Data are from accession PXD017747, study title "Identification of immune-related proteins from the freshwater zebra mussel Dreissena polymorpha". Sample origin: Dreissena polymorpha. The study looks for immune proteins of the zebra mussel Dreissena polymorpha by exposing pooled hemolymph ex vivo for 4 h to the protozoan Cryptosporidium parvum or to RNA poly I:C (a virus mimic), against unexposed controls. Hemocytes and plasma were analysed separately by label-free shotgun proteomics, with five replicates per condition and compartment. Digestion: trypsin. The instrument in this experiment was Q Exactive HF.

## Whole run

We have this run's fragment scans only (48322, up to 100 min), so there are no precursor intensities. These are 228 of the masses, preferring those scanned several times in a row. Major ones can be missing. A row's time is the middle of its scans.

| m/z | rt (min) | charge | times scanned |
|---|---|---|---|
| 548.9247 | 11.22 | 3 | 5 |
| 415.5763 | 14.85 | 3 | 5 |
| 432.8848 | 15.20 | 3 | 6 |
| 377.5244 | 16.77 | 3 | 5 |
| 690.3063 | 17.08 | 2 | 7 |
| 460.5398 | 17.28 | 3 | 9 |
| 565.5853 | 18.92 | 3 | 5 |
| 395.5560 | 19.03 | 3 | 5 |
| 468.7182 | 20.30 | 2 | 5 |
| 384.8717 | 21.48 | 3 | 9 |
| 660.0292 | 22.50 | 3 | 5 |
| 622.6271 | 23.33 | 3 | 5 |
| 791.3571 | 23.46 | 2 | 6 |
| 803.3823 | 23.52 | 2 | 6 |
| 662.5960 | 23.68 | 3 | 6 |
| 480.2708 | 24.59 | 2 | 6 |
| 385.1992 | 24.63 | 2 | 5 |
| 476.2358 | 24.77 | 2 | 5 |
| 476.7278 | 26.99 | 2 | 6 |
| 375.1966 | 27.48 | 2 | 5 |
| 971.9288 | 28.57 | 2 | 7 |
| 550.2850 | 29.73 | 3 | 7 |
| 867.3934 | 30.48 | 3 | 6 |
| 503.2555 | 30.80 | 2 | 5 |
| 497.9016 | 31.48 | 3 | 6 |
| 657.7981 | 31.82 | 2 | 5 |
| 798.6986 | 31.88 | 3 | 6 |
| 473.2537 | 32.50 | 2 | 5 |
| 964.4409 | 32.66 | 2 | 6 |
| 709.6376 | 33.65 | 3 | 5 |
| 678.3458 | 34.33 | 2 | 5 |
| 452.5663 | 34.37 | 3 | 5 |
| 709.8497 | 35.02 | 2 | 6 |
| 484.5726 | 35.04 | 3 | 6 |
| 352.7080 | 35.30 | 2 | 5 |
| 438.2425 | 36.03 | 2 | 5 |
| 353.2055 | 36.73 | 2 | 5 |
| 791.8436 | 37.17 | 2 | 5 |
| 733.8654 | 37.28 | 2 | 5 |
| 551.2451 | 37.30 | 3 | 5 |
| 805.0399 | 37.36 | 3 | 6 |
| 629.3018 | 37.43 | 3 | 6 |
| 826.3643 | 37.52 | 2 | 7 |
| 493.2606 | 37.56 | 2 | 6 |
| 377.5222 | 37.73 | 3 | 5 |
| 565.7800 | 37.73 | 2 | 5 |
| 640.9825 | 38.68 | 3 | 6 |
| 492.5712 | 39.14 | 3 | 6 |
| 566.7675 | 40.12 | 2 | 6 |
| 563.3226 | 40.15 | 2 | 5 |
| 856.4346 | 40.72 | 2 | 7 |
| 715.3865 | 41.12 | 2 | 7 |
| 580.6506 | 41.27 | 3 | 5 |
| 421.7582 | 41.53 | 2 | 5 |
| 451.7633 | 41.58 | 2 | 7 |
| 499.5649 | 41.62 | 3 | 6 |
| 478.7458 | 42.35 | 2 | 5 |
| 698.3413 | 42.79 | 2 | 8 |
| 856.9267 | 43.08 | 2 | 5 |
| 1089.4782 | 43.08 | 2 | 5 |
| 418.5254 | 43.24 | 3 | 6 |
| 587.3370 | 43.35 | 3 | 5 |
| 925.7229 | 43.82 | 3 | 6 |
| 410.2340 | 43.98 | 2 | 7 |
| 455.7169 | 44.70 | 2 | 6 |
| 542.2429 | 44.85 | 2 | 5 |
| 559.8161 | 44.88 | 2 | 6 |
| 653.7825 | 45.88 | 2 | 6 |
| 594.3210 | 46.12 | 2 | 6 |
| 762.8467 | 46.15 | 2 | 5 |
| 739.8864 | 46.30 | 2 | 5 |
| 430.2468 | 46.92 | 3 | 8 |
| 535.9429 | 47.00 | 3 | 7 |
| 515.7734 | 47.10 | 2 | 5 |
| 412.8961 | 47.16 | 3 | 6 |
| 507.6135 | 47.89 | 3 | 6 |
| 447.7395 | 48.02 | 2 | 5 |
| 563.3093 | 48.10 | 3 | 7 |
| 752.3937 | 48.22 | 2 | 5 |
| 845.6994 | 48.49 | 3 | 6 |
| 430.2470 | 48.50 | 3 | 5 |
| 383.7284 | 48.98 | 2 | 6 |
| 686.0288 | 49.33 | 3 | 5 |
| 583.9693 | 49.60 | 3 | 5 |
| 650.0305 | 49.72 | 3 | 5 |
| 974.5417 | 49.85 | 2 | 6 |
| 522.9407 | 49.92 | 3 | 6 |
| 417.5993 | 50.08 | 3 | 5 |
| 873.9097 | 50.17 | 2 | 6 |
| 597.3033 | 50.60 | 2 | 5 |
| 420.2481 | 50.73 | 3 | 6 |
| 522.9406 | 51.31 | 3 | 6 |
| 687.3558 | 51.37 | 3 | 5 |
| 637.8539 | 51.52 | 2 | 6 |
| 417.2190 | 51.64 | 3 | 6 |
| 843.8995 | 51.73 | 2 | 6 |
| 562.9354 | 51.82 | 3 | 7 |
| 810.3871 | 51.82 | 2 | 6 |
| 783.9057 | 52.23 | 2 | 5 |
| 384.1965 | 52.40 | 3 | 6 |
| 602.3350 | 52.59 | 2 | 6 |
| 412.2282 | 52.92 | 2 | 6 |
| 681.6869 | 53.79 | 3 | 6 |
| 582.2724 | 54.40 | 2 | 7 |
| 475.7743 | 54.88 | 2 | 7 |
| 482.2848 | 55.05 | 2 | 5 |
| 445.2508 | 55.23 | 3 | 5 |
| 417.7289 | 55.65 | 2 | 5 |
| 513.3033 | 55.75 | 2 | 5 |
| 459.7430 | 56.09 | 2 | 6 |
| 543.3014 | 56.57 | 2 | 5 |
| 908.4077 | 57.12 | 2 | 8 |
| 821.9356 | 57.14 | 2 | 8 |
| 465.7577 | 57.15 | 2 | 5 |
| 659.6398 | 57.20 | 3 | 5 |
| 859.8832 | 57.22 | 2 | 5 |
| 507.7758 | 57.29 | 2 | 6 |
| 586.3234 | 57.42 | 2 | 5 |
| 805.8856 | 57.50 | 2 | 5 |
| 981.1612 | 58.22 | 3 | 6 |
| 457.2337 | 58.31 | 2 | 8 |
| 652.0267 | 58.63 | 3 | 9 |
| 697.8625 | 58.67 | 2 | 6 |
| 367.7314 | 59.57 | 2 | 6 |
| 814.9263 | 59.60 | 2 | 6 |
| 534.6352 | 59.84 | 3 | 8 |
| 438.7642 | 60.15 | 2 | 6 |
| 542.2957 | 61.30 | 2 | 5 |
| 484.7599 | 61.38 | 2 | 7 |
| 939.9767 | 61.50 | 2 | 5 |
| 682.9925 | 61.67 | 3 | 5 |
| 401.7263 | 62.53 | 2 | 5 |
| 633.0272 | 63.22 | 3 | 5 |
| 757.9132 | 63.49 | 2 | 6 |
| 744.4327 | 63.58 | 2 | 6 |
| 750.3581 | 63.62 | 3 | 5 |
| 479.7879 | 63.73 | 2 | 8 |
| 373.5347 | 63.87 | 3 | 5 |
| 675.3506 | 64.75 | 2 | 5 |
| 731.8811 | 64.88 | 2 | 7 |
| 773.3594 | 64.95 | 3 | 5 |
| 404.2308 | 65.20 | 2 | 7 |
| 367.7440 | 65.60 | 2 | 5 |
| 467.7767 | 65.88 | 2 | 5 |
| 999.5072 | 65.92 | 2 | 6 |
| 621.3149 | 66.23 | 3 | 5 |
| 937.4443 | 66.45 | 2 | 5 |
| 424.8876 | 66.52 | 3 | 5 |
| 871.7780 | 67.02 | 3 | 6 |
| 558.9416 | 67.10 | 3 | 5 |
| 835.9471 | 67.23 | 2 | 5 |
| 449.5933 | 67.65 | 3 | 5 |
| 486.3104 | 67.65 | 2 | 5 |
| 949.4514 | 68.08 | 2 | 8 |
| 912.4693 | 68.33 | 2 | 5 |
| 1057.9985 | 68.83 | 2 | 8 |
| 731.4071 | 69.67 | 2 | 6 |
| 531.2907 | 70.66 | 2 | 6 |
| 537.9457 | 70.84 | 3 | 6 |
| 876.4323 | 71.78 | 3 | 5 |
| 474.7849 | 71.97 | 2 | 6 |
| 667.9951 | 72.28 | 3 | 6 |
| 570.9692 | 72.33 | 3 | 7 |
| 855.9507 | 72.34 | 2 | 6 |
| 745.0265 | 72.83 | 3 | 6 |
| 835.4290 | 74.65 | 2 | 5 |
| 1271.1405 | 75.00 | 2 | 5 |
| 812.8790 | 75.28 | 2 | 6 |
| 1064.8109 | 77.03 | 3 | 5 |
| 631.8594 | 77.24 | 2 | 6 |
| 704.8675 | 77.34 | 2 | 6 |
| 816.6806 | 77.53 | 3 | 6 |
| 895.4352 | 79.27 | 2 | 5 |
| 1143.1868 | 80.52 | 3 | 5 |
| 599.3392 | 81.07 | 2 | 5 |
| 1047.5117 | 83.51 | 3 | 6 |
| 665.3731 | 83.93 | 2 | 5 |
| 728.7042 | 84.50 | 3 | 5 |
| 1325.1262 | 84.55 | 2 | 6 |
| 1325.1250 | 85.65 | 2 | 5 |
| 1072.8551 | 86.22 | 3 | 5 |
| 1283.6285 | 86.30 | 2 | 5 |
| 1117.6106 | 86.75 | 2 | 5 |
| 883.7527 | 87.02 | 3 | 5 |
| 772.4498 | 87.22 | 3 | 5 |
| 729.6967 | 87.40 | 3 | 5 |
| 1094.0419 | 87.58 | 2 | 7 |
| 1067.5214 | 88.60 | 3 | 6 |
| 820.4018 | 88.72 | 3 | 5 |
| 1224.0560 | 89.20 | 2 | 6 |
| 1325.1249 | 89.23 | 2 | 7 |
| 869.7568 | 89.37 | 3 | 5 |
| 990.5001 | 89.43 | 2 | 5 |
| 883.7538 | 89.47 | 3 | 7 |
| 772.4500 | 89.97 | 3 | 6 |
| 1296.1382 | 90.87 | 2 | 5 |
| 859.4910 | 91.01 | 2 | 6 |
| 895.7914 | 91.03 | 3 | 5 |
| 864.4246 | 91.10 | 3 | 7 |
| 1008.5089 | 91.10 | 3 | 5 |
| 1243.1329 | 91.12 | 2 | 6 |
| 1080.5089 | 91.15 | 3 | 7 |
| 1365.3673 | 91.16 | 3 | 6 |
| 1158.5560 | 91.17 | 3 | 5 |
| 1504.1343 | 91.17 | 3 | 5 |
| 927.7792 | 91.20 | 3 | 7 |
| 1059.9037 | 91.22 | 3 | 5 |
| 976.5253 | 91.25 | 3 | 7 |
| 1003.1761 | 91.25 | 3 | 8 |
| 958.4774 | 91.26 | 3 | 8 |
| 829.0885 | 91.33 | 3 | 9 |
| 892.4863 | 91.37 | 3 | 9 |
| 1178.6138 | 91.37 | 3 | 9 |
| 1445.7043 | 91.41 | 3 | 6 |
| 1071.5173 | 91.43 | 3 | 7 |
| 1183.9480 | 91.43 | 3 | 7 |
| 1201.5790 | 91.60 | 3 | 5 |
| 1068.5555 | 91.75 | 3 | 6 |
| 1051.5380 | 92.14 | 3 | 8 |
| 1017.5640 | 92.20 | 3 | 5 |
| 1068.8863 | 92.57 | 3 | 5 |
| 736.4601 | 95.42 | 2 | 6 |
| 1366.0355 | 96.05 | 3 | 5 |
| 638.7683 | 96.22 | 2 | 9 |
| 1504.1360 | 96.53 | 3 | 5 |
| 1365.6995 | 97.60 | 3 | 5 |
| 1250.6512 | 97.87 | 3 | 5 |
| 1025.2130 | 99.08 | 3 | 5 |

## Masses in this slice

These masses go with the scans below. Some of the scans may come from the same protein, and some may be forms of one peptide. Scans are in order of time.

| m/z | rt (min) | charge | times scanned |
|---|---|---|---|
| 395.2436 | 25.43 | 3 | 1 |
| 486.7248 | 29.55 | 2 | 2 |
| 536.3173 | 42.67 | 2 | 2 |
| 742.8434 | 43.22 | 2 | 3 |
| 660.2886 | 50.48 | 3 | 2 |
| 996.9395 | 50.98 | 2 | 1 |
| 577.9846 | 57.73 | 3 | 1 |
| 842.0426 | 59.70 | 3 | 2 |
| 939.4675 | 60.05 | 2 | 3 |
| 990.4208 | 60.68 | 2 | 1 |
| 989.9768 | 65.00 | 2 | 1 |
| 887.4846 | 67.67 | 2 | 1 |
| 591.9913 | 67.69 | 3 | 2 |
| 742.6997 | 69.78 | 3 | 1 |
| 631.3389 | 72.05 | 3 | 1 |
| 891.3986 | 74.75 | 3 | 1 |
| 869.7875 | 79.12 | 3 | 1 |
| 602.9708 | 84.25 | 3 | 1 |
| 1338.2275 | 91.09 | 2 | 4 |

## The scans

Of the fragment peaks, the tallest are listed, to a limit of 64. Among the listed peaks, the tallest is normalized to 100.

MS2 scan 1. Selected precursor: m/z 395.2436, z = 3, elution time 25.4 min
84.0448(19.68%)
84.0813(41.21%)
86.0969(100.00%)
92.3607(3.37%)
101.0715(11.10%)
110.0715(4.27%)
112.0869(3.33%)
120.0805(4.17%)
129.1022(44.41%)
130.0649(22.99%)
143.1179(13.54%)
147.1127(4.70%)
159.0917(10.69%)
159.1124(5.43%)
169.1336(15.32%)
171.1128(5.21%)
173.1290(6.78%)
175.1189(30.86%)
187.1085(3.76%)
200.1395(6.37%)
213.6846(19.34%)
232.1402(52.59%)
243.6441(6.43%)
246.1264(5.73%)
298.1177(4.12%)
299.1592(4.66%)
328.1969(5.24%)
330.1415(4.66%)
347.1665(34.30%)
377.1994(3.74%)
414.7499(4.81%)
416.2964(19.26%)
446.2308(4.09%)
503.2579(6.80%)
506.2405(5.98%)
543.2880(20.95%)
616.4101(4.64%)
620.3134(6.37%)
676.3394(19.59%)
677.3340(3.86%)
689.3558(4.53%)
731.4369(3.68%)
Candidate: KLNPDTVIKR
Posterior probability: 0.99
Close rivals: -
From: Peptidase C14 caspase domain-containing protein (DPMN_178169, A0A9D4IIF4)
Interpreted peaks: {"K-NH3 immonium": 84.0813, "L/I immonium": 86.0969, "R-NH3 immonium": 112.0869, "y1": 175.1189, "y3-NH3^2": 200.1395, "y7^2": 414.7499, "y3": 416.2964, "y5": 616.4101, "y6": 731.4369}

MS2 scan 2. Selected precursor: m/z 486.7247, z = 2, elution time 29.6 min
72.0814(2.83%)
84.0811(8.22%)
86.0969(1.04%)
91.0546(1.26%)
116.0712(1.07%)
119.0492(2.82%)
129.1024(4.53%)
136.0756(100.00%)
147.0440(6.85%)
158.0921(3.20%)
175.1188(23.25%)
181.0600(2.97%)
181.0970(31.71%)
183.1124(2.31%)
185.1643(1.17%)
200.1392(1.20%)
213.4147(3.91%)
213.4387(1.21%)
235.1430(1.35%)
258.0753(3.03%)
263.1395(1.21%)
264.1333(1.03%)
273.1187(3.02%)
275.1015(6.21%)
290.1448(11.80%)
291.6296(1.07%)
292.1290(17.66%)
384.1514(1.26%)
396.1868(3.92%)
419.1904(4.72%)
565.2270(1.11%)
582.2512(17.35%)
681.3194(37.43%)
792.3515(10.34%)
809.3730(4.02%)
Candidate: YQVYEDR
Posterior probability: 0.99
Close rivals: -
From: Platelet-derived growth factor (PDGF) family profile domain-containing protein (DPMN_116218, A0A9D4QTC7)
Interpreted peaks: {"V immonium": 72.0814, "Y immonium": 136.0756, "y1-NH3": 158.0921, "y1": 175.1188, "int. VY-CO": 235.1430, "int. VY": 263.1395, "a2": 264.1333, "y2-NH3": 273.1187, "b2-NH3": 275.1015, "y2": 290.1448, "y4^2": 291.6296, "b2": 292.1290, "y6-H2O^2": 396.1868, "y3": 419.1904, "y4-NH3": 565.2270, "y4": 582.2512, "y5": 681.3194, "y6-NH3": 792.3515, "y6": 809.3730}

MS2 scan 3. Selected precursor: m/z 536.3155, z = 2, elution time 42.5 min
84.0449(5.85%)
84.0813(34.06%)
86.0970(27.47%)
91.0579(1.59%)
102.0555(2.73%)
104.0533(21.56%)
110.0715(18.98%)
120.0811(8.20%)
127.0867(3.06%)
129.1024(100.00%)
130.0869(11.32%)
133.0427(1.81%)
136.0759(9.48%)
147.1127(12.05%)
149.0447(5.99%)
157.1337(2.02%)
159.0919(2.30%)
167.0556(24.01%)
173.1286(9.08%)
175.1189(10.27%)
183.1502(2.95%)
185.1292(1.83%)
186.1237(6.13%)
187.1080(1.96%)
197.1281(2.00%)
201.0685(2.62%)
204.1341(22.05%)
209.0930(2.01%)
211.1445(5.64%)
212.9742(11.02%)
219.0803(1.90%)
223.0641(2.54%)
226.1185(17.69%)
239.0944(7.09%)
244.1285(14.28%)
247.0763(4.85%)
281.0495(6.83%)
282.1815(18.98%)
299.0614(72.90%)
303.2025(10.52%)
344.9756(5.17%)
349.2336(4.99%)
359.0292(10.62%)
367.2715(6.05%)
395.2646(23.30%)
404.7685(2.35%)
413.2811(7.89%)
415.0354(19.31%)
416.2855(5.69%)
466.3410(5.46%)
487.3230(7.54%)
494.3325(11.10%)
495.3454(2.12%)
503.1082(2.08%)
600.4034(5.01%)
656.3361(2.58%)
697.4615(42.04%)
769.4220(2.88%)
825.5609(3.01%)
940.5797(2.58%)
Candidate: MDKPLALVGK
Posterior probability: 0.99
Close rivals: -
From: Cytosol aminopeptidase (DPMN_167154, A0A9D4IYI9)
Interpreted peaks: {"K-NH3 immonium": 84.0813, "L/I immonium": 86.0970, "M immonium": 104.0533, "y1-H2O": 129.1024, "y1-NH3": 130.0869, "y1": 147.1127, "y2-H2O": 186.1237, "y2-NH3": 187.1080, "y2": 204.1341, "a2": 219.0803, "b2": 247.0763, "int. PLA": 282.1815, "y3": 303.2025, "y7^2": 349.2336, "int. PLAL": 395.2646, "y8-NH3^2": 404.7685, "y8^2": 413.2811, "y4": 416.2855, "y5": 487.3230, "int. PLALV": 494.3325, "y6": 600.4034, "b6": 656.3361, "y7": 697.4615, "b7": 769.4220, "y8": 825.5609, "y9": 940.5797}

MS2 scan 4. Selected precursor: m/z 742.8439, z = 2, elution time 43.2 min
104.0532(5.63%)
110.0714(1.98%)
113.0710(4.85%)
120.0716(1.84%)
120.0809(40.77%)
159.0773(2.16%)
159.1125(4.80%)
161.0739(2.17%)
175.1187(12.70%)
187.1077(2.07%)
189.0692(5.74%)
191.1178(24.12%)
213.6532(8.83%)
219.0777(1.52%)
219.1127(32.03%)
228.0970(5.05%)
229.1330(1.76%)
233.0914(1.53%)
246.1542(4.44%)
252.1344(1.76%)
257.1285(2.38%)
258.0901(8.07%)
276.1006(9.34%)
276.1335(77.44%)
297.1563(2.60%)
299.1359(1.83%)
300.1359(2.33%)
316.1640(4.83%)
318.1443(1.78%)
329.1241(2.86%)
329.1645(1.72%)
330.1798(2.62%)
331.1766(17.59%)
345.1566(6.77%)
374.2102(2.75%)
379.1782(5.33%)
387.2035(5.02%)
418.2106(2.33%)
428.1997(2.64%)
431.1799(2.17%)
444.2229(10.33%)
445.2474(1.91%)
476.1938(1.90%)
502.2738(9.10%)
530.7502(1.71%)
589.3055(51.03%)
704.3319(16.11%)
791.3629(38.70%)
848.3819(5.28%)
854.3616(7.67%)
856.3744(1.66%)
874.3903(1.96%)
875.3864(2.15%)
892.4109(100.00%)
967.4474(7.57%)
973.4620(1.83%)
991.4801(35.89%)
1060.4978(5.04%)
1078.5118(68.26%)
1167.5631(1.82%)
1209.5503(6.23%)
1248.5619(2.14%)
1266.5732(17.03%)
Candidate: no reliable match

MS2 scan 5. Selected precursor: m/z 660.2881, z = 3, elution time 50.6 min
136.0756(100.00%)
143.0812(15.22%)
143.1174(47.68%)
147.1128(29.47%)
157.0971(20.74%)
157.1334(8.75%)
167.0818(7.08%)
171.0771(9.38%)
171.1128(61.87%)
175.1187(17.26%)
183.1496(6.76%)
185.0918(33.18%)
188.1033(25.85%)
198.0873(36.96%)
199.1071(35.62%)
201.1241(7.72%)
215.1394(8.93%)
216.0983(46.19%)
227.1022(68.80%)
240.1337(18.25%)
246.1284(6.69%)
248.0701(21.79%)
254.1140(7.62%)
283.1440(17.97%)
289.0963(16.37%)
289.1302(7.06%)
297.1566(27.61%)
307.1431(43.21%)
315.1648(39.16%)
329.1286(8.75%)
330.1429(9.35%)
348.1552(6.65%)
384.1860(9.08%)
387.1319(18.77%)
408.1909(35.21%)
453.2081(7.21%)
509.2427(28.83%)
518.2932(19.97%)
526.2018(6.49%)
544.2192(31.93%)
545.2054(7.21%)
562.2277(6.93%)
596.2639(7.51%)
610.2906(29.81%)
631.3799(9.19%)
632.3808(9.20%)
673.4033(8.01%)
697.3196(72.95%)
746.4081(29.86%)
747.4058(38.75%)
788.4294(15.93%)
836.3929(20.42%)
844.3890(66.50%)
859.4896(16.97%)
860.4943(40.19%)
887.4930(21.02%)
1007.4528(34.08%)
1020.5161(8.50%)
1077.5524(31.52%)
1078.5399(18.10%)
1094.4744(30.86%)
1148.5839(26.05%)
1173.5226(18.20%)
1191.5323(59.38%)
Candidate: NTVSC[Carbamidomethyl]PEPSYFSTTTC[Carbamidomethyl]K
Posterior probability: 0.99
Close rivals: -
From: Platelet-derived growth factor (PDGF) family profile domain-containing protein (DPMN_116218, A0A9D4QTC7)
Interpreted peaks: {"Y immonium": 136.0756, "y1": 147.1128, "int. PS-CO": 157.0971, "int. PS-H2O": 167.0818, "int. PS": 185.0918, "a2": 188.1033, "b2-H2O": 198.0873, "int. PE-CO": 199.1071, "int. TV": 201.1241, "b2": 216.0983, "int. PE": 227.1022, "int. SC[Carbamidomethyl]": 248.0701, "y2-H2O": 289.1302, "b3-H2O": 297.1566, "y2": 307.1431, "b3": 315.1648, "int. PSY-H2O": 330.1429, "int. PSY": 348.1552, "b4-H2O": 384.1860, "int. C[Carbamidomethyl]PE": 387.1319, "y3": 408.1909, "y4": 509.2427, "b5-H2O": 544.2192, "b5-NH3": 545.2054, "b5": 562.2277, "y10^2": 596.2639, "y5": 610.2906, "y6": 697.3196, "y7": 844.3890, "y8": 1007.4528, "y9": 1094.4744, "y10-H2O": 1173.5226, "y10": 1191.5323}

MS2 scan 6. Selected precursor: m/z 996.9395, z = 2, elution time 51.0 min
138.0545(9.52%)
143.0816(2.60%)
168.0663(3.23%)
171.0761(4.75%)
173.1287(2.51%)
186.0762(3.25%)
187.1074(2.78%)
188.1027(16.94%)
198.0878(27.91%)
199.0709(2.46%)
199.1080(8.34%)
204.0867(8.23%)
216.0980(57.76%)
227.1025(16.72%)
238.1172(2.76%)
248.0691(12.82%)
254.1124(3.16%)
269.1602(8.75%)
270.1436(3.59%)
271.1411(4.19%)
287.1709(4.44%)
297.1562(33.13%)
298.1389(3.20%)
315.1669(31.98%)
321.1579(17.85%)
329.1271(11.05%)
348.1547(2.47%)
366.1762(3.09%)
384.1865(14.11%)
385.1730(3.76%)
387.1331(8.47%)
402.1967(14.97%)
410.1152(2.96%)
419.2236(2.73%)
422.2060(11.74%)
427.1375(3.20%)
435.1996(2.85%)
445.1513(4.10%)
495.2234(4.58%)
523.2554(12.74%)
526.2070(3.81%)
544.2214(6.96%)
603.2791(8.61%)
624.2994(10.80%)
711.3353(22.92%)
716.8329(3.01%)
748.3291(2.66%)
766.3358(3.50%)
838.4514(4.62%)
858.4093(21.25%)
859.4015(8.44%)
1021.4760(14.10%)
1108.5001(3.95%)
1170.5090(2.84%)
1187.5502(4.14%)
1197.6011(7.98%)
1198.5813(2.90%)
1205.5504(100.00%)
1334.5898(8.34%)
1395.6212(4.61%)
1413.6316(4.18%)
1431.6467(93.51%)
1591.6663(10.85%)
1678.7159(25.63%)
Compared with scan 5, the neutral mass is about 14.02 Da heavier. The peaks in common include scan 5's b2 and b3. Shifted by that mass: that scan's y2 to 321.1579, y3 to 422.2060, y4 to 523.2554, y5 to 624.2994, y6 to 711.3353.
Candidate: NTVSC[Carbamidomethyl]PEPSYFSTTTC[Propionamide]K
Posterior probability: 0.75
Close rivals: something else 0.25
From: Platelet-derived growth factor (PDGF) family profile domain-containing protein (DPMN_116218, A0A9D4QTC7), if the peptide is right
Interpreted peaks: {"int. VS": 187.1074, "a2": 188.1027, "b2-H2O": 198.0878, "b2-NH3": 199.0709, "int. PE-CO": 199.1080, "b2": 216.0980, "int. PE": 227.1025, "int. SC[Carbamidomethyl]": 248.0691, "a3": 287.1709, "b3-H2O": 297.1562, "b3-NH3": 298.1389, "b3": 315.1669, "y2": 321.1579, "int. PSY": 348.1547, "b4-H2O": 384.1865, "b4-NH3": 385.1730, "int. C[Carbamidomethyl]PE": 387.1331, "b4": 402.1967, "y3": 422.2060, "int. PSYF": 495.2234, "y4": 523.2554, "b5-H2O": 544.2214, "y10^2": 603.2791, "y5": 624.2994, "y6": 711.3353, "y7": 858.4093, "y8": 1021.4760, "y9": 1108.5001, "y10-H2O": 1187.5502, "y10": 1205.5504, "y11": 1334.5898, "y12-H2O": 1413.6316, "y12": 1431.6467, "y13": 1591.6663, "y14": 1678.7159}

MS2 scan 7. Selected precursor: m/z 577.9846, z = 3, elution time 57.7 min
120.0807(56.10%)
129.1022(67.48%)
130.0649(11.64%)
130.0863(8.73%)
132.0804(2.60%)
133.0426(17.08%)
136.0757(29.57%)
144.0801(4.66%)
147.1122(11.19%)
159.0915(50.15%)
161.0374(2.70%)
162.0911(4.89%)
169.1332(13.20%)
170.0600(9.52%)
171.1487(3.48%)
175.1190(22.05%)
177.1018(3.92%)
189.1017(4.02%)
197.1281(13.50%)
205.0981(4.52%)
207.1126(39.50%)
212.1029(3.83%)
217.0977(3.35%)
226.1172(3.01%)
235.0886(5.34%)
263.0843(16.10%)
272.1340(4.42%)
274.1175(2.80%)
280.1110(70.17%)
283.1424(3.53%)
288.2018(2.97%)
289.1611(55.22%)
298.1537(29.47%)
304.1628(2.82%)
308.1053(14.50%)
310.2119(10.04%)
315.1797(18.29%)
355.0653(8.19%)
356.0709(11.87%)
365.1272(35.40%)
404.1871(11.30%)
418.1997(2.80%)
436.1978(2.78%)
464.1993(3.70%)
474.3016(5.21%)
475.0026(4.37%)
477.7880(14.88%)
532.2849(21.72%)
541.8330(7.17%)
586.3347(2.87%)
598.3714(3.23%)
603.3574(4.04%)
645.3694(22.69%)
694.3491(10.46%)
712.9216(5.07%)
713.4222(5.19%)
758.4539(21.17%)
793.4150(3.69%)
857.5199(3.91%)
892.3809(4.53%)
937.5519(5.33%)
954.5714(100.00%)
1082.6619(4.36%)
Candidate: C[Carbamidomethyl]FGVWKPVLLKN[Deamidated]NR
Posterior probability: 0.98
Close rivals: -
From: Platelet-derived growth factor (PDGF) family profile domain-containing protein (DPMN_116218, A0A9D4QTC7)
Interpreted peaks: {"F immonium": 120.0807, "a1": 133.0426, "W immonium": 159.0915, "int. PV-CO": 169.1332, "y1": 175.1190, "int. FG-CO": 177.1018, "int. PV": 197.1281, "int. FG": 205.0981, "y2-NH3": 272.1340, "a2": 280.1110, "y2": 289.1611, "int. FGV": 304.1628, "b2": 308.1053, "int. PVL": 310.2119, "int. WK": 315.1797, "b3": 365.1272, "y3": 404.1871, "a4": 436.1978, "b4": 464.1993, "y8^2": 477.7880, "y4": 532.2849, "y9^2": 541.8330, "y5": 645.3694, "y12^2": 712.9216, "y12^2 13C": 713.4222, "y6": 758.4539, "y7": 857.5199, "y8-NH3": 937.5519, "y8": 954.5714, "y9": 1082.6619}

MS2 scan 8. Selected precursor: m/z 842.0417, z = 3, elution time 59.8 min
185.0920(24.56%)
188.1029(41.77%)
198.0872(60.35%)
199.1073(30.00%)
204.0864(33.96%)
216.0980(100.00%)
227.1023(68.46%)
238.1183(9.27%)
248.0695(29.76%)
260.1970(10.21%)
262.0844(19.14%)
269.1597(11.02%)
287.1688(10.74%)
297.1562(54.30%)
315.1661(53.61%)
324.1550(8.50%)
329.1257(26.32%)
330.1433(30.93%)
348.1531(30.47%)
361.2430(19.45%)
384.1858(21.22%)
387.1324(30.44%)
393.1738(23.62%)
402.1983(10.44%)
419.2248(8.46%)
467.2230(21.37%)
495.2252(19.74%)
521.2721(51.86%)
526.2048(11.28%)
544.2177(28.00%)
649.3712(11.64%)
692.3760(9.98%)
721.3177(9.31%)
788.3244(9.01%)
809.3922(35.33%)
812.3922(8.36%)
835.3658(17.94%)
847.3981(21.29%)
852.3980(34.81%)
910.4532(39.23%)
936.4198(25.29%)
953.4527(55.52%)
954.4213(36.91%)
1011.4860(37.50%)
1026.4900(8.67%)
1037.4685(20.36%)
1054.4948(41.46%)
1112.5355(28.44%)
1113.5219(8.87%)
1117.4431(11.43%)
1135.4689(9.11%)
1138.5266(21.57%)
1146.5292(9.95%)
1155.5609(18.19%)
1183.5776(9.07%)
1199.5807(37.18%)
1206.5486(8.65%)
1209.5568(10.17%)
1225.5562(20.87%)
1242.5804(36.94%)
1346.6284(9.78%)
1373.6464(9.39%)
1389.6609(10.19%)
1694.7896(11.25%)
Compared with scan 5, the neutral mass is about 545.26 Da heavier. Recurring here: scan 5's b2 and b3. Moved by the same mass: scan 5's y1 to 692.3760 (y5 here), y2 to 852.3980 (y6 here), y3 to 953.4527 (y7 here), y4 to 1054.4948 (y8 here), y6 to 1242.5804 (y10 here).
Candidate: NTVSC[Carbamidomethyl]PEPSYFSTTTC[Carbamidomethyl]K[Carbamyl]C[Carbamidomethyl]TLK
Posterior probability: 0.90
Close rivals: -
From: Platelet-derived growth factor (PDGF) family profile domain-containing protein (DPMN_116218, A0A9D4QTC7)
Interpreted peaks: {"int. PS": 185.0920, "a2": 188.1029, "b2-H2O": 198.0872, "int. PE-CO": 199.1073, "b2": 216.0980, "int. PE": 227.1023, "int. SC[Carbamidomethyl]": 248.0695, "y2": 260.1970, "int. TC[Carbamidomethyl]": 262.0844, "a3": 287.1688, "b3-H2O": 297.1562, "b3": 315.1661, "int. PEP": 324.1550, "int. PSY-H2O": 330.1433, "int. PSY": 348.1531, "y3": 361.2430, "b4-H2O": 384.1858, "int. C[Carbamidomethyl]PE": 387.1324, "b4": 402.1983, "int. PSYF": 495.2252, "y4": 521.2721, "b5-H2O": 544.2177, "y5": 692.3760, "int. PEPSYF": 721.3177, "b7": 788.3244, "y6": 852.3980, "y7-NH3": 936.4198, "y7": 953.4527, "y8-NH3": 1037.4685, "y8": 1054.4948, "b10": 1135.4689, "y9-NH3": 1138.5266, "y10-NH3": 1225.5562, "y10": 1242.5804, "y11": 1389.6609}

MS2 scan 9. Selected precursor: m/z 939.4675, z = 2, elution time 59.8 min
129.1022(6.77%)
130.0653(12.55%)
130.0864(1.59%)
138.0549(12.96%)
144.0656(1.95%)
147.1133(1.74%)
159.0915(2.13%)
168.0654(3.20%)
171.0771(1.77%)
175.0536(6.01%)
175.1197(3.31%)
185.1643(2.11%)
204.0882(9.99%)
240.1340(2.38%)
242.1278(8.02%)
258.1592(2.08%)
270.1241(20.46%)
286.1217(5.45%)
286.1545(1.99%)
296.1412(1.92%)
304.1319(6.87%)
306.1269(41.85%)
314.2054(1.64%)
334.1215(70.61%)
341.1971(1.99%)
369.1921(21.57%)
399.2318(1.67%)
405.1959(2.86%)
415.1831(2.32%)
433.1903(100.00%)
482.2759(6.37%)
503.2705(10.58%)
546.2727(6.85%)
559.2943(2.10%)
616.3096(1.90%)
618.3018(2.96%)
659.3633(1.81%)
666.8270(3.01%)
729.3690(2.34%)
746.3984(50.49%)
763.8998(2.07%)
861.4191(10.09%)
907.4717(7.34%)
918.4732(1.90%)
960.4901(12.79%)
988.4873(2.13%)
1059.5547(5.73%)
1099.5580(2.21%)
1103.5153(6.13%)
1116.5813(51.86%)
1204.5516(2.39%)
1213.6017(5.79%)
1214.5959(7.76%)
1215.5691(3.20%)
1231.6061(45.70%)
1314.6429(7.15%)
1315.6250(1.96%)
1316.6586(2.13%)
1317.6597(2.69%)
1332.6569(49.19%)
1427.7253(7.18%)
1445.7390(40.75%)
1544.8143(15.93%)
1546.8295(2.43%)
Candidate: unassigned

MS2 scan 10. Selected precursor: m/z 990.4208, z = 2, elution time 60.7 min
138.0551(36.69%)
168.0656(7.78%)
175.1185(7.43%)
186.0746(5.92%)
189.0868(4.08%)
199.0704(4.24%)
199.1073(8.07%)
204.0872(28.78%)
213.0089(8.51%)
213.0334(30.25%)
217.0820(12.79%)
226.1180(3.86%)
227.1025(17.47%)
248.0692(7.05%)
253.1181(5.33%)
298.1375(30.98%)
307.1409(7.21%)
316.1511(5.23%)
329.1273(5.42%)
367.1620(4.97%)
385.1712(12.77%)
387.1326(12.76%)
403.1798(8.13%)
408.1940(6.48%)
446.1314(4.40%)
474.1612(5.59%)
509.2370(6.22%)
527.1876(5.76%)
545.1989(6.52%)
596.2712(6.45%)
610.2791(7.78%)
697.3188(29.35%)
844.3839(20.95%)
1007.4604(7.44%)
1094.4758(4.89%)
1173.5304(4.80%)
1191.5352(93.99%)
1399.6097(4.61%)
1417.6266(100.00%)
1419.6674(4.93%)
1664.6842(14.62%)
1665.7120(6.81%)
Relative to scan 5, the neutral mass is about 0.98 Da heavier. Shared peaks include that scan's y4, y5, y6, y7, y8, y9, y10 and y10^2. Shifted by that mass: that scan's b2 to 217.0820, b3 to 316.1511.
Candidate: N[Deamidated]TVSC[Carbamidomethyl]PEPSYFSTTTC[Carbamidomethyl]K
Posterior probability: 0.98
Close rivals: -
From: Platelet-derived growth factor (PDGF) family profile domain-containing protein (DPMN_116218, A0A9D4QTC7)
Interpreted peaks: {"a2": 189.0868, "b2-H2O": 199.0704, "int. PE-CO": 199.1073, "b2": 217.0820, "int. PE": 227.1025, "int. SC[Carbamidomethyl]": 248.0692, "b3-H2O": 298.1375, "y2": 307.1409, "b3": 316.1511, "b4-H2O": 385.1712, "int. C[Carbamidomethyl]PE": 387.1326, "b4": 403.1798, "y3": 408.1940, "int. SC[Carbamidomethyl]PE": 474.1612, "y4": 509.2370, "b5-H2O": 545.1989, "y10^2": 596.2712, "y5": 610.2791, "y6": 697.3188, "y7": 844.3839, "y8": 1007.4604, "y9": 1094.4758, "y10-H2O": 1173.5304, "y10": 1191.5352, "y12-H2O": 1399.6097, "y12": 1417.6266, "y14": 1664.6842}

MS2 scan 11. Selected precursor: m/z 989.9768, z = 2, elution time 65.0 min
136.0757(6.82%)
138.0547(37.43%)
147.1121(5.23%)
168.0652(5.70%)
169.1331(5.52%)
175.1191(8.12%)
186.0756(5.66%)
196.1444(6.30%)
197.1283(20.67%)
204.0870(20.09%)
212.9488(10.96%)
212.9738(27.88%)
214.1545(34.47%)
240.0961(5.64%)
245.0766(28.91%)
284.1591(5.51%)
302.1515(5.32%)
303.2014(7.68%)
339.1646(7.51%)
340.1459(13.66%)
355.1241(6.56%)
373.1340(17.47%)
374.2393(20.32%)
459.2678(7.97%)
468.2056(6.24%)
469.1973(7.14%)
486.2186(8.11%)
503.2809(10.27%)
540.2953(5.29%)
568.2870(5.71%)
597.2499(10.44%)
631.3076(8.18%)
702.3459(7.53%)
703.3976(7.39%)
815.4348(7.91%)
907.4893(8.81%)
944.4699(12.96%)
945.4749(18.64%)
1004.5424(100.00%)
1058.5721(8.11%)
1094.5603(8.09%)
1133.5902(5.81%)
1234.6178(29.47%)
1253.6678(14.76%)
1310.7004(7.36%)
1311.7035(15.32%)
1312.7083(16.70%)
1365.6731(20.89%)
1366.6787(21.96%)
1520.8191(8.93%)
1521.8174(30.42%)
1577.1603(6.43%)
Candidate: QIDEQMTEPGFTVEAGVK
Posterior probability: 0.99
Close rivals: -
From: Glycogen debranching enzyme C-terminal domain-containing protein (DPMN_157317, A0A9D4EF75)
Interpreted peaks: {"y1": 147.1121, "a2": 214.1545, "int. DE": 245.0766, "int. PGF": 302.1515, "y3": 303.2014, "b3-H2O": 339.1646, "b3-NH3": 340.1459, "int. DEQ-H2O": 355.1241, "int. DEQ": 373.1340, "y4": 374.2393, "b4-H2O": 468.2056, "b4-NH3": 469.1973, "b4": 486.2186, "y5": 503.2809, "b5-NH3": 597.2499, "int. PGFTVE": 631.3076, "y7": 703.3976, "y9": 907.4893, "y10": 1004.5424, "y11": 1133.5902, "y12": 1234.6178, "y13": 1365.6731, "y13 13C": 1366.6787}

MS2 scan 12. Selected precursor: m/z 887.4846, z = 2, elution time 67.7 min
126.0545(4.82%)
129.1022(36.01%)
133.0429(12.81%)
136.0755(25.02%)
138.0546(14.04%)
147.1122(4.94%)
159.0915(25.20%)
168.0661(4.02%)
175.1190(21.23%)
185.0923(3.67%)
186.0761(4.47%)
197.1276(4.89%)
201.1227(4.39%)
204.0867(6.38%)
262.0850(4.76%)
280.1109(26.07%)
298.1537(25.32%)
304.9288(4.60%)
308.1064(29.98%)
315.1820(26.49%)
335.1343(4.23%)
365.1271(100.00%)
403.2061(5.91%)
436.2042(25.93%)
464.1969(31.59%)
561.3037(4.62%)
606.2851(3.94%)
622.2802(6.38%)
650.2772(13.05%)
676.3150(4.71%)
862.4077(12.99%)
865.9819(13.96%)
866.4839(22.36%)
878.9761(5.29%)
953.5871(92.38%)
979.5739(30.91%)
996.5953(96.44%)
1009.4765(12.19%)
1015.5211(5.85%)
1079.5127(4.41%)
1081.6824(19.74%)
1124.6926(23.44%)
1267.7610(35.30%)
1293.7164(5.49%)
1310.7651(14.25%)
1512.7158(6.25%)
Compared with scan 7, the neutral mass is about 42.02 Da heavier. Recurring here: scan 7's b2, b3, b4 and y1. Moved by the same mass: scan 7's y8 to 996.5953, y9 to 1124.6926.
Candidate: C[Carbamidomethyl]FGVWKPVLLK[Carbamyl]NNR
Posterior probability: 0.80
Close rivals: C[Carbamidomethyl]FGVWK[Carbamyl]PVLLKNNR 0.05; something else 0.15
The site of the modification is ambiguous.
From: Platelet-derived growth factor (PDGF) family profile domain-containing protein (DPMN_116218, A0A9D4QTC7)
Interpreted peaks, taking the likeliest candidate: {"a1": 133.0429, "W immonium": 159.0915, "y1": 175.1190, "int. PV": 197.1276, "a2": 280.1109, "b2": 308.1064, "int. WK": 315.1820, "b3": 365.1271, "y3": 403.2061, "a4": 436.2042, "b4": 464.1969, "a5": 622.2802, "b5": 650.2772, "parent-NH3^2": 878.9761, "y8-NH3": 979.5739, "y8": 996.5953, "y9": 1124.6926, "y10": 1310.7651}

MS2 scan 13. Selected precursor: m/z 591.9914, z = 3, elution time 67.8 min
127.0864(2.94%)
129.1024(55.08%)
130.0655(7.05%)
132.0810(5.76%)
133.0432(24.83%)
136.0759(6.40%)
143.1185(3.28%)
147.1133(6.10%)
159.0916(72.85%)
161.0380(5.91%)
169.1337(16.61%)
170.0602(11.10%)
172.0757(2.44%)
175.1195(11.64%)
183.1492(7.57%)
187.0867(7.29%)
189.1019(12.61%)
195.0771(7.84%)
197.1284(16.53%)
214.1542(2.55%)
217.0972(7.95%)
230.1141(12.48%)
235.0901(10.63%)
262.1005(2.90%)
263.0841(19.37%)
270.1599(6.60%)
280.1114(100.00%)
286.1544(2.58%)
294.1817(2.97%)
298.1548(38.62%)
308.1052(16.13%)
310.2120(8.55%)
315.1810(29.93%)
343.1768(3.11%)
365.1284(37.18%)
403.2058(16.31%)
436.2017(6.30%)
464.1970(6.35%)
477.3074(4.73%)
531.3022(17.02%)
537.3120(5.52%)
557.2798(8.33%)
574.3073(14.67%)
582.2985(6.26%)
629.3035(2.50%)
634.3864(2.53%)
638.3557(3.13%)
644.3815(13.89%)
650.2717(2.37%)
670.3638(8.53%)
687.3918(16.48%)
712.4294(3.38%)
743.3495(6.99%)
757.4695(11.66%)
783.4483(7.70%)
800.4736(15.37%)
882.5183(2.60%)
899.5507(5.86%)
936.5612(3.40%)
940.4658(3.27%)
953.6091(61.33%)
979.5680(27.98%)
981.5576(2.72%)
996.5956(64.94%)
Compared with scan 7, the neutral mass is about 42.02 Da heavier. Recurring here: that scan's b2, b3, b4 and y1. Moved by the same mass: scan 7's y4 to 574.3073, y5 to 687.3918, y6 to 800.4736, y7 to 899.5507, y8 to 996.5956.
Candidate: C[Carbamidomethyl]FGVWKPVLLK[Carbamyl]NNR
Posterior probability: 0.90
Close rivals: -
From: Platelet-derived growth factor (PDGF) family profile domain-containing protein (DPMN_116218, A0A9D4QTC7)
Interpreted peaks: {"a1": 133.0432, "W immonium": 159.0916, "int. PV-CO": 169.1337, "y1": 175.1195, "int. PV": 197.1284, "a2": 280.1114, "int. VW": 286.1544, "b2": 308.1052, "int. PVL": 310.2120, "int. WK": 315.1810, "int. GVW": 343.1768, "b3": 365.1284, "y3": 403.2058, "a4": 436.2017, "b4": 464.1970, "y4-NH3": 557.2798, "y4": 574.3073, "b5": 650.2717, "y5-NH3": 670.3638, "y5": 687.3918, "y6-NH3": 783.4483, "y6": 800.4736, "y7-NH3": 882.5183, "y7": 899.5507, "y8-NH3": 979.5680, "y8": 996.5956}

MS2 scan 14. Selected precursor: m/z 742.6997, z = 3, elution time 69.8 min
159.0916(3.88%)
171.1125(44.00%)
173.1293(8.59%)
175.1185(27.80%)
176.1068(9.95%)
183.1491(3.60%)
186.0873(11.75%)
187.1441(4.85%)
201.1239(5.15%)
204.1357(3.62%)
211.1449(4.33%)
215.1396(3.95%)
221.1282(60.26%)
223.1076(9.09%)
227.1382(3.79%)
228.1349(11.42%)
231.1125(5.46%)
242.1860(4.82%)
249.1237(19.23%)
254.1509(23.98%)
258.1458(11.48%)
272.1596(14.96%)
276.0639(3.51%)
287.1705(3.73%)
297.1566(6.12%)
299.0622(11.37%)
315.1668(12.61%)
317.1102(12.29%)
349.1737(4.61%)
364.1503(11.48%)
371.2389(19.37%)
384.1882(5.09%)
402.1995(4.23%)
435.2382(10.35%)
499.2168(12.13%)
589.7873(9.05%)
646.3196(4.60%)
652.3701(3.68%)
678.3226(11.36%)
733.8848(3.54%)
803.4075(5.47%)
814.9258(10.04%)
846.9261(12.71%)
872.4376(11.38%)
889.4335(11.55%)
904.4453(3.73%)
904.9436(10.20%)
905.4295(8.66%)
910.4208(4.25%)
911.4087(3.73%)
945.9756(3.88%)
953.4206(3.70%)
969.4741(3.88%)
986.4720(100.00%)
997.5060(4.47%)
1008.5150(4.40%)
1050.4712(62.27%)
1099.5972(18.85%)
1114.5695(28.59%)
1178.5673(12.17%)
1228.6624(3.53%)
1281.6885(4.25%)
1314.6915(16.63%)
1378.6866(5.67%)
Candidate: GITFDSGGISIKPSANMDLM[Oxidation]R
Posterior probability: 0.90
Close rivals: GITFDSGGISIKPSANM[Oxidation]DLMR 0.10
The site of the modification is ambiguous.
From: Cytosol aminopeptidase (DPMN_167154, A0A9D4IYI9)
Interpreted peaks, taking the likeliest candidate: {"b2": 171.1125, "y1": 175.1185, "int. GGI": 228.1349, "b3-H2O": 254.1509, "int. GIS": 258.1458, "b3": 272.1596, "int. SGGI": 315.1668, "int. DSGG": 317.1102, "int. TFD": 364.1503, "y3-CH4SO": 371.2389, "y3": 435.2382, "y10^2": 589.7873, "y11^2": 646.3196, "y15^2": 803.4075, "y16-CH4SO^2": 814.9258, "y16^2": 846.9261, "y17-CH4SO^2": 872.4376, "y17^2": 904.4453, "y8": 953.4206, "y9-CH4SO": 986.4720, "y9": 1050.4712, "y10-CH4SO": 1114.5695, "y10": 1178.5673, "y12-CH4SO": 1314.6915, "y12": 1378.6866}

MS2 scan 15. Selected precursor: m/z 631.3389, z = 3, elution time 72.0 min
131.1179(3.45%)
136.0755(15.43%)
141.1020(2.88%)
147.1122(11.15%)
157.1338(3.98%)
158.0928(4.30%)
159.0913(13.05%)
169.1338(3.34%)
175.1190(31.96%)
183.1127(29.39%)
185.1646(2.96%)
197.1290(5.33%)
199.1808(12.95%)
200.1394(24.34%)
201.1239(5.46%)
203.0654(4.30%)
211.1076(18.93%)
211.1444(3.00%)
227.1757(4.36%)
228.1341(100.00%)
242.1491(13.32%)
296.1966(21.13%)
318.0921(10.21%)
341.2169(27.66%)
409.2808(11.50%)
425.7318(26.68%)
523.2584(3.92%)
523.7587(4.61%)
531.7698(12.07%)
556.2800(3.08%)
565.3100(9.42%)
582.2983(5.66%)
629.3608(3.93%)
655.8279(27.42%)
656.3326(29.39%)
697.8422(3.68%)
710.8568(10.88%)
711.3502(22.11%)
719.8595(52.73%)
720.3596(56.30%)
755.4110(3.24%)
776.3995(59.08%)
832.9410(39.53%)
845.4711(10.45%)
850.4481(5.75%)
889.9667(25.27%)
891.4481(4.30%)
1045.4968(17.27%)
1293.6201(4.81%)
Candidate: LNLLQFTPDREYQVR
Posterior probability: 0.99
Close rivals: -
From: Fibronectin type-III domain-containing protein (DPMN_183796, A0A9D4DJ30)
Interpreted peaks: {"Y immonium": 136.0755, "y1-NH3": 158.0928, "y1": 175.1190, "int. LL-CO": 199.1808, "a2": 200.1394, "b2-NH3": 211.1076, "int. LL": 227.1757, "b2": 228.1341, "int. LQ": 242.1491, "b3": 341.2169, "y6^2": 425.7318, "y8-NH3^2": 523.2584, "y8-NH3^2 13C": 523.7587, "y8^2": 531.7698, "y4": 565.3100, "y9^2": 582.2983, "y10^2": 655.8279, "y10^2 13C": 656.3326, "y11-H2O^2": 710.8568, "y11-NH3^2": 711.3502, "y11^2": 719.8595, "y11^2 13C": 720.3596, "y12^2": 776.3995, "y13^2": 832.9410, "y6": 850.4481, "y14^2": 889.9667, "y8-NH3": 1045.4968, "y10-NH3": 1293.6201}

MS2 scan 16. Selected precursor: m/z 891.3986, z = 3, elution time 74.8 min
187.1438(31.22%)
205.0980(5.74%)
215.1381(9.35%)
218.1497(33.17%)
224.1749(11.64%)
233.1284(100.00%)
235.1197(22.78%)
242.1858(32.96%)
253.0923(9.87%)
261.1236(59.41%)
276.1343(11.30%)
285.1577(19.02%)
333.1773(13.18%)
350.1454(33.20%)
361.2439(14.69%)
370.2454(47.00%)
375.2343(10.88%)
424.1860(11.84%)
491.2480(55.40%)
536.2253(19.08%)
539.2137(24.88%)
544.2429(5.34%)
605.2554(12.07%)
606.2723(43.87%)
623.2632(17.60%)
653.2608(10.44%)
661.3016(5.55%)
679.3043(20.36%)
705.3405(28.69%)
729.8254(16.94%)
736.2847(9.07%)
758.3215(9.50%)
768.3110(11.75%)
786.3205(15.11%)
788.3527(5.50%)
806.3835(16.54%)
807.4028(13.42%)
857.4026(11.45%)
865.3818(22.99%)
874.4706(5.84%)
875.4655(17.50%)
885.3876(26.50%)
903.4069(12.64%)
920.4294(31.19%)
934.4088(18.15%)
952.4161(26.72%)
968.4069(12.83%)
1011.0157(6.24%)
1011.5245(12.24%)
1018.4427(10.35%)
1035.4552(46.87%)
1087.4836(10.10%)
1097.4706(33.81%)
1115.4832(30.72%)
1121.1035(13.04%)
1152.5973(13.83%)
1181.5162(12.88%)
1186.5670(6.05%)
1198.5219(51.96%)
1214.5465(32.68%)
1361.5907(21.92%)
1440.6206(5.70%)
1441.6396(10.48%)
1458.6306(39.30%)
Candidate: TLDPHDWSYVPYYDNTVDGTDAK
Posterior probability: 0.99
Close rivals: -
From: Glycogen debranching enzyme C-terminal domain-containing protein (DPMN_157317, A0A9D4EF75)
Interpreted peaks: {"a2": 187.1438, "b2": 215.1381, "y2": 218.1497, "int. PY-CO": 233.1284, "int. PH": 235.1197, "int. HD": 253.0923, "int. PY": 261.1236, "y3": 333.1773, "int. DPH": 350.1454, "b7-H2O^2": 424.1860, "y5": 491.2480, "int. PHDW": 536.2253, "int. PYYD": 539.2137, "y6": 606.2723, "int. PYYDN": 653.2608, "b6-H2O": 661.3016, "b6": 679.3043, "y7": 705.3405, "y13^2": 729.8254, "int. PHDWSY": 786.3205, "y8": 806.3835, "b7": 865.3818, "parent-H2O^3": 885.3876, "y9-NH3": 903.4069, "y9": 920.4294, "b8-H2O": 934.4088, "b8": 952.4161, "y10-NH3": 1018.4427, "y10": 1035.4552, "a9": 1087.4836, "b9-H2O": 1097.4706, "b9": 1115.4832, "y11": 1198.5219, "b10": 1214.5465, "y12": 1361.5907, "y13-H2O": 1440.6206, "y13": 1458.6306}

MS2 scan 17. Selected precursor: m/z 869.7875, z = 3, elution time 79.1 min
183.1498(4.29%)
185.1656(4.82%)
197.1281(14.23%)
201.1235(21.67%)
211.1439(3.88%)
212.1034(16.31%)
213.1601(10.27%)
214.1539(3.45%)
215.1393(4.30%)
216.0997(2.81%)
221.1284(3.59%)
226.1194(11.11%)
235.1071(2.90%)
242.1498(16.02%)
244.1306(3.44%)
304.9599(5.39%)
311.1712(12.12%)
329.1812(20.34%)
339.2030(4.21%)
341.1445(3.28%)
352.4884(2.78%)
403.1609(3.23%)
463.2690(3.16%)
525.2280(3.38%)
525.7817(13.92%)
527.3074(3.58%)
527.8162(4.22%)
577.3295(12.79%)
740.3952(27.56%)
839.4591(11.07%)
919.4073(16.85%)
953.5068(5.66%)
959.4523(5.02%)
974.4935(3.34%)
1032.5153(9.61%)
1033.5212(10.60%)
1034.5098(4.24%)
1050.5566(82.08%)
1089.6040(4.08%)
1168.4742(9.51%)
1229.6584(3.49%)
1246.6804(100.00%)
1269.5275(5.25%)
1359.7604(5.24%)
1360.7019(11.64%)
Candidate: SLQLGNEFDDKIPVPNVYSTLTR isolated at M+1
Posterior probability: 0.85
Close rivals: something else 0.15
From: Peptidase C14 caspase domain-containing protein (DPMN_178169, A0A9D4IIF4)
Interpreted peaks: {"int. IP-CO": 183.1498, "int. PV": 197.1281, "b2": 201.1235, "int. IP": 211.1439, "int. PN": 212.1034, "int. LQ-CO": 214.1539, "int. TL": 215.1393, "int. LQ": 242.1498, "int. DK": 244.1306, "b3-H2O": 311.1712, "b3": 329.1812, "y9^2": 525.7817, "y5": 577.3295, "y6": 740.3952, "y7": 839.4591, "y8": 953.5068, "y9-NH3": 1033.5212, "y9": 1050.5566, "y11-NH3": 1229.6584, "y11": 1246.6804, "y12": 1359.7604}

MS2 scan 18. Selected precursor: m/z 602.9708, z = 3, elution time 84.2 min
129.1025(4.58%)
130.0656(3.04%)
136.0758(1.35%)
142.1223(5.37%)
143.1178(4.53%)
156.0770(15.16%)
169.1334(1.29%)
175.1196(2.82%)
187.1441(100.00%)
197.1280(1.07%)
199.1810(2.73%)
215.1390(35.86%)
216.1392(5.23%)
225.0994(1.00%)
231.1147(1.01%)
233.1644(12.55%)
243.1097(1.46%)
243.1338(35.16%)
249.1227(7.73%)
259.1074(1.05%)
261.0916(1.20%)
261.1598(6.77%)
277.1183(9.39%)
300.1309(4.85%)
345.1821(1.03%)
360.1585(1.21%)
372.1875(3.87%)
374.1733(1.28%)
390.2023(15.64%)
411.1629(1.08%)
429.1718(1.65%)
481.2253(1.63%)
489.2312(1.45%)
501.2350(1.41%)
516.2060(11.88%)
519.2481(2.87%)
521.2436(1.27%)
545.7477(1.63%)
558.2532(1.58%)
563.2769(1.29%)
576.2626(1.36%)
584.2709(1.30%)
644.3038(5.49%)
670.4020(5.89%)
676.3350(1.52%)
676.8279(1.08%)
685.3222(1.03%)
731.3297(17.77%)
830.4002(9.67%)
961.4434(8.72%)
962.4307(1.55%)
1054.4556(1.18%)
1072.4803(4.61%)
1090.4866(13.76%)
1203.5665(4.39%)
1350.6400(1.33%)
Candidate: TIIEFIEMVSKSEGSH
Posterior probability: 0.99
Close rivals: -
From: Cytosol aminopeptidase (DPMN_167154, A0A9D4IYI9)
Interpreted peaks: {"y1": 156.0770, "a2": 187.1441, "b2-H2O": 197.1280, "b2": 215.1390, "y2-H2O": 225.0994, "int. MV": 231.1147, "int. FI-CO": 233.1644, "y2": 243.1097, "int. IE": 243.1338, "int. EF-CO": 249.1227, "int. EF-H2O": 259.1074, "int. EM": 261.0916, "int. FI": 261.1598, "int. EF": 277.1183, "y3": 300.1309, "int. EMV": 360.1585, "int. IEM": 374.1733, "int. IEF": 390.2023, "y4-H2O": 411.1629, "y4": 429.1718, "y9^2": 481.2253, "y5": 516.2060, "int. EFIE": 519.2481, "int. FIEM": 521.2436, "y10^2": 545.7477, "y6": 644.3038, "y7": 731.3297, "y8": 830.4002, "y9": 961.4434, "y10-H2O": 1072.4803, "y10": 1090.4866, "y11": 1203.5665, "y12": 1350.6400}

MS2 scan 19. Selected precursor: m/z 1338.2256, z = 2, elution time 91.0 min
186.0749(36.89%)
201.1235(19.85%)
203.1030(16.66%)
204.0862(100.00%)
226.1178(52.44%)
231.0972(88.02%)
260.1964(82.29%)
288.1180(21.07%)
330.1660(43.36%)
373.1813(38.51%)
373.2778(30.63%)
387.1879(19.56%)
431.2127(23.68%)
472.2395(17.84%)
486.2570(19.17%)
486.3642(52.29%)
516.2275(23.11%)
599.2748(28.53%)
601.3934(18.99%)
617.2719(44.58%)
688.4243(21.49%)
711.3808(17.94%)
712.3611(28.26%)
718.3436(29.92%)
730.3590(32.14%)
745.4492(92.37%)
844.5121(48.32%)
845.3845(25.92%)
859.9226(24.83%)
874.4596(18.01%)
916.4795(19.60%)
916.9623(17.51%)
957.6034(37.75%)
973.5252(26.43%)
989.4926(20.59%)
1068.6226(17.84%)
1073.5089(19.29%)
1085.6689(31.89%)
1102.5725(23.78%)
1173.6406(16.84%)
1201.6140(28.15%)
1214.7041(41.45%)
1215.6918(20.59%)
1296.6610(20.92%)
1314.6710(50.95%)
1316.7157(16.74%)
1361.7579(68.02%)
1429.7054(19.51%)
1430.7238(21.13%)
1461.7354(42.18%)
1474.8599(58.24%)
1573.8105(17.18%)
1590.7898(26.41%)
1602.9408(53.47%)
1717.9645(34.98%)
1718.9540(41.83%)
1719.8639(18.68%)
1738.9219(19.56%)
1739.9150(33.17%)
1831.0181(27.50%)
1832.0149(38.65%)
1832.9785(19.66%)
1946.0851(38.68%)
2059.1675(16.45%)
Candidate: TEVTGEIDLDKLFEQLVGSDLILK
Posterior probability: 0.99
Close rivals: -
From: Platelet-derived growth factor (PDGF) family profile domain-containing protein (DPMN_116218, A0A9D4QTC7)
Interpreted peaks: {"int. VT": 201.1235, "a2": 203.1030, "b2": 231.0972, "y2": 260.1964, "int. TGE": 288.1180, "b3": 330.1660, "y3": 373.2778, "int. EVTG": 387.1879, "b4": 431.2127, "int. DLDK": 472.2395, "y4": 486.3642, "b6-H2O": 599.2748, "y5": 601.3934, "b6": 617.2719, "y6": 688.4243, "b7-H2O": 712.3611, "b7": 730.3590, "y7": 745.4492, "y8": 844.5121, "b8": 845.3845, "b15^2": 859.9226, "b16^2": 916.4795, "y9": 957.6034, "y10-NH3": 1068.6226, "b10": 1073.5089, "y10": 1085.6689, "y21^2": 1173.6406, "b11": 1201.6140, "y11": 1214.7041, "b12-H2O": 1296.6610, "b12": 1314.6710, "y12": 1361.7579, "b13": 1461.7354, "y13": 1474.8599, "b14": 1590.7898, "y14": 1602.9408, "y15": 1717.9645, "y15 13C": 1718.9540, "y17": 1946.0851, "y18": 2059.1675}

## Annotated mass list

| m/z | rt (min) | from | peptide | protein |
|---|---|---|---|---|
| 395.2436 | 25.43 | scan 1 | KLNPDTVIKR | Peptidase C14 caspase domain-containing protein (A0A9D4IIF4) |
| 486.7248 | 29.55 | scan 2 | YQVYEDR | Platelet-derived growth factor (PDGF) family profile domain-containing protein (A0A9D4QTC7) |
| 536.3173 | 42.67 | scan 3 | MDKPLALVGK | Cytosol aminopeptidase (A0A9D4IYI9) |
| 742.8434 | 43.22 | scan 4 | no label | - |
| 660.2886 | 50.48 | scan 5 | NTVSC[Carbamidomethyl]PEPSYFSTTTC[Carbamidomethyl]K | Platelet-derived growth factor (PDGF) family profile domain-containing protein (A0A9D4QTC7) |
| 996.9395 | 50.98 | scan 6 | NTVSC[Carbamidomethyl]PEPSYFSTTTC[Propionamide]K (uncertain) | Platelet-derived growth factor (PDGF) family profile domain-containing protein (A0A9D4QTC7), if the peptide is right |
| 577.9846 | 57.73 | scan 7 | C[Carbamidomethyl]FGVWKPVLLKN[Deamidated]NR | Platelet-derived growth factor (PDGF) family profile domain-containing protein (A0A9D4QTC7) |
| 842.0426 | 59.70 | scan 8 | NTVSC[Carbamidomethyl]PEPSYFSTTTC[Carbamidomethyl]K[Carbamyl]C[Carbamidomethyl]TLK | Platelet-derived growth factor (PDGF) family profile domain-containing protein (A0A9D4QTC7) |
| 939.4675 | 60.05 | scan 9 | no label | - |
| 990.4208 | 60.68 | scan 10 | N[Deamidated]TVSC[Carbamidomethyl]PEPSYFSTTTC[Carbamidomethyl]K | Platelet-derived growth factor (PDGF) family profile domain-containing protein (A0A9D4QTC7) |
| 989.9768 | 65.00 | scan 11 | QIDEQMTEPGFTVEAGVK | Glycogen debranching enzyme C-terminal domain-containing protein (A0A9D4EF75) |
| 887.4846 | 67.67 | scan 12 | C[Carbamidomethyl]FGVWKPVLLK[Carbamyl]NNR (site uncertain) | Platelet-derived growth factor (PDGF) family profile domain-containing protein (A0A9D4QTC7) |
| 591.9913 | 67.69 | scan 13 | C[Carbamidomethyl]FGVWKPVLLK[Carbamyl]NNR | Platelet-derived growth factor (PDGF) family profile domain-containing protein (A0A9D4QTC7) |
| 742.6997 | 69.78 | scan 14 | GITFDSGGISIKPSANMDLM[Oxidation]R (site uncertain) | Cytosol aminopeptidase (A0A9D4IYI9) |
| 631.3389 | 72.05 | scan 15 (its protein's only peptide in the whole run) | LNLLQFTPDREYQVR | Fibronectin type-III domain-containing protein (A0A9D4DJ30) (rests on one peptide) |
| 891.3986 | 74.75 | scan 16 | TLDPHDWSYVPYYDNTVDGTDAK | Glycogen debranching enzyme C-terminal domain-containing protein (A0A9D4EF75) |
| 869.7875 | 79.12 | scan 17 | SLQLGNEFDDKIPVPNVYSTLTR isolated at M+1 | Peptidase C14 caspase domain-containing protein (A0A9D4IIF4) |
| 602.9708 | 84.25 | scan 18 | TIIEFIEMVSKSEGSH | Cytosol aminopeptidase (A0A9D4IYI9) |
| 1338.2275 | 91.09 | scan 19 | TEVTGEIDLDKLFEQLVGSDLILK | Platelet-derived growth factor (PDGF) family profile domain-containing protein (A0A9D4QTC7) |

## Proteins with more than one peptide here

- Scans 1 and 17: 2 peptides of Peptidase C14 caspase domain-containing protein (DPMN_178169, A0A9D4IIF4). These scans cover residues 72-81 and 285-307 of its 312 residues.
- Scans 2, 5, 7, 8, 10, 12, 13 and 19: 5 peptides of Platelet-derived growth factor (PDGF) family profile domain-containing protein (DPMN_116218, A0A9D4QTC7). These scans cover residues 176-182, 218-262 and 341-354 of its 363 residues. Scan 6 may belong here too.
- Scans 3, 14 and 18: 3 peptides of Cytosol aminopeptidase (DPMN_167154, A0A9D4IYI9). These scans cover residues 256-286 and 490-505 of its 505 residues.
- Scans 11 and 16: 2 peptides of Glycogen debranching enzyme C-terminal domain-containing protein (DPMN_157317, A0A9D4EF75). These scans cover residues 59-76 and 249-271 of its 391 residues.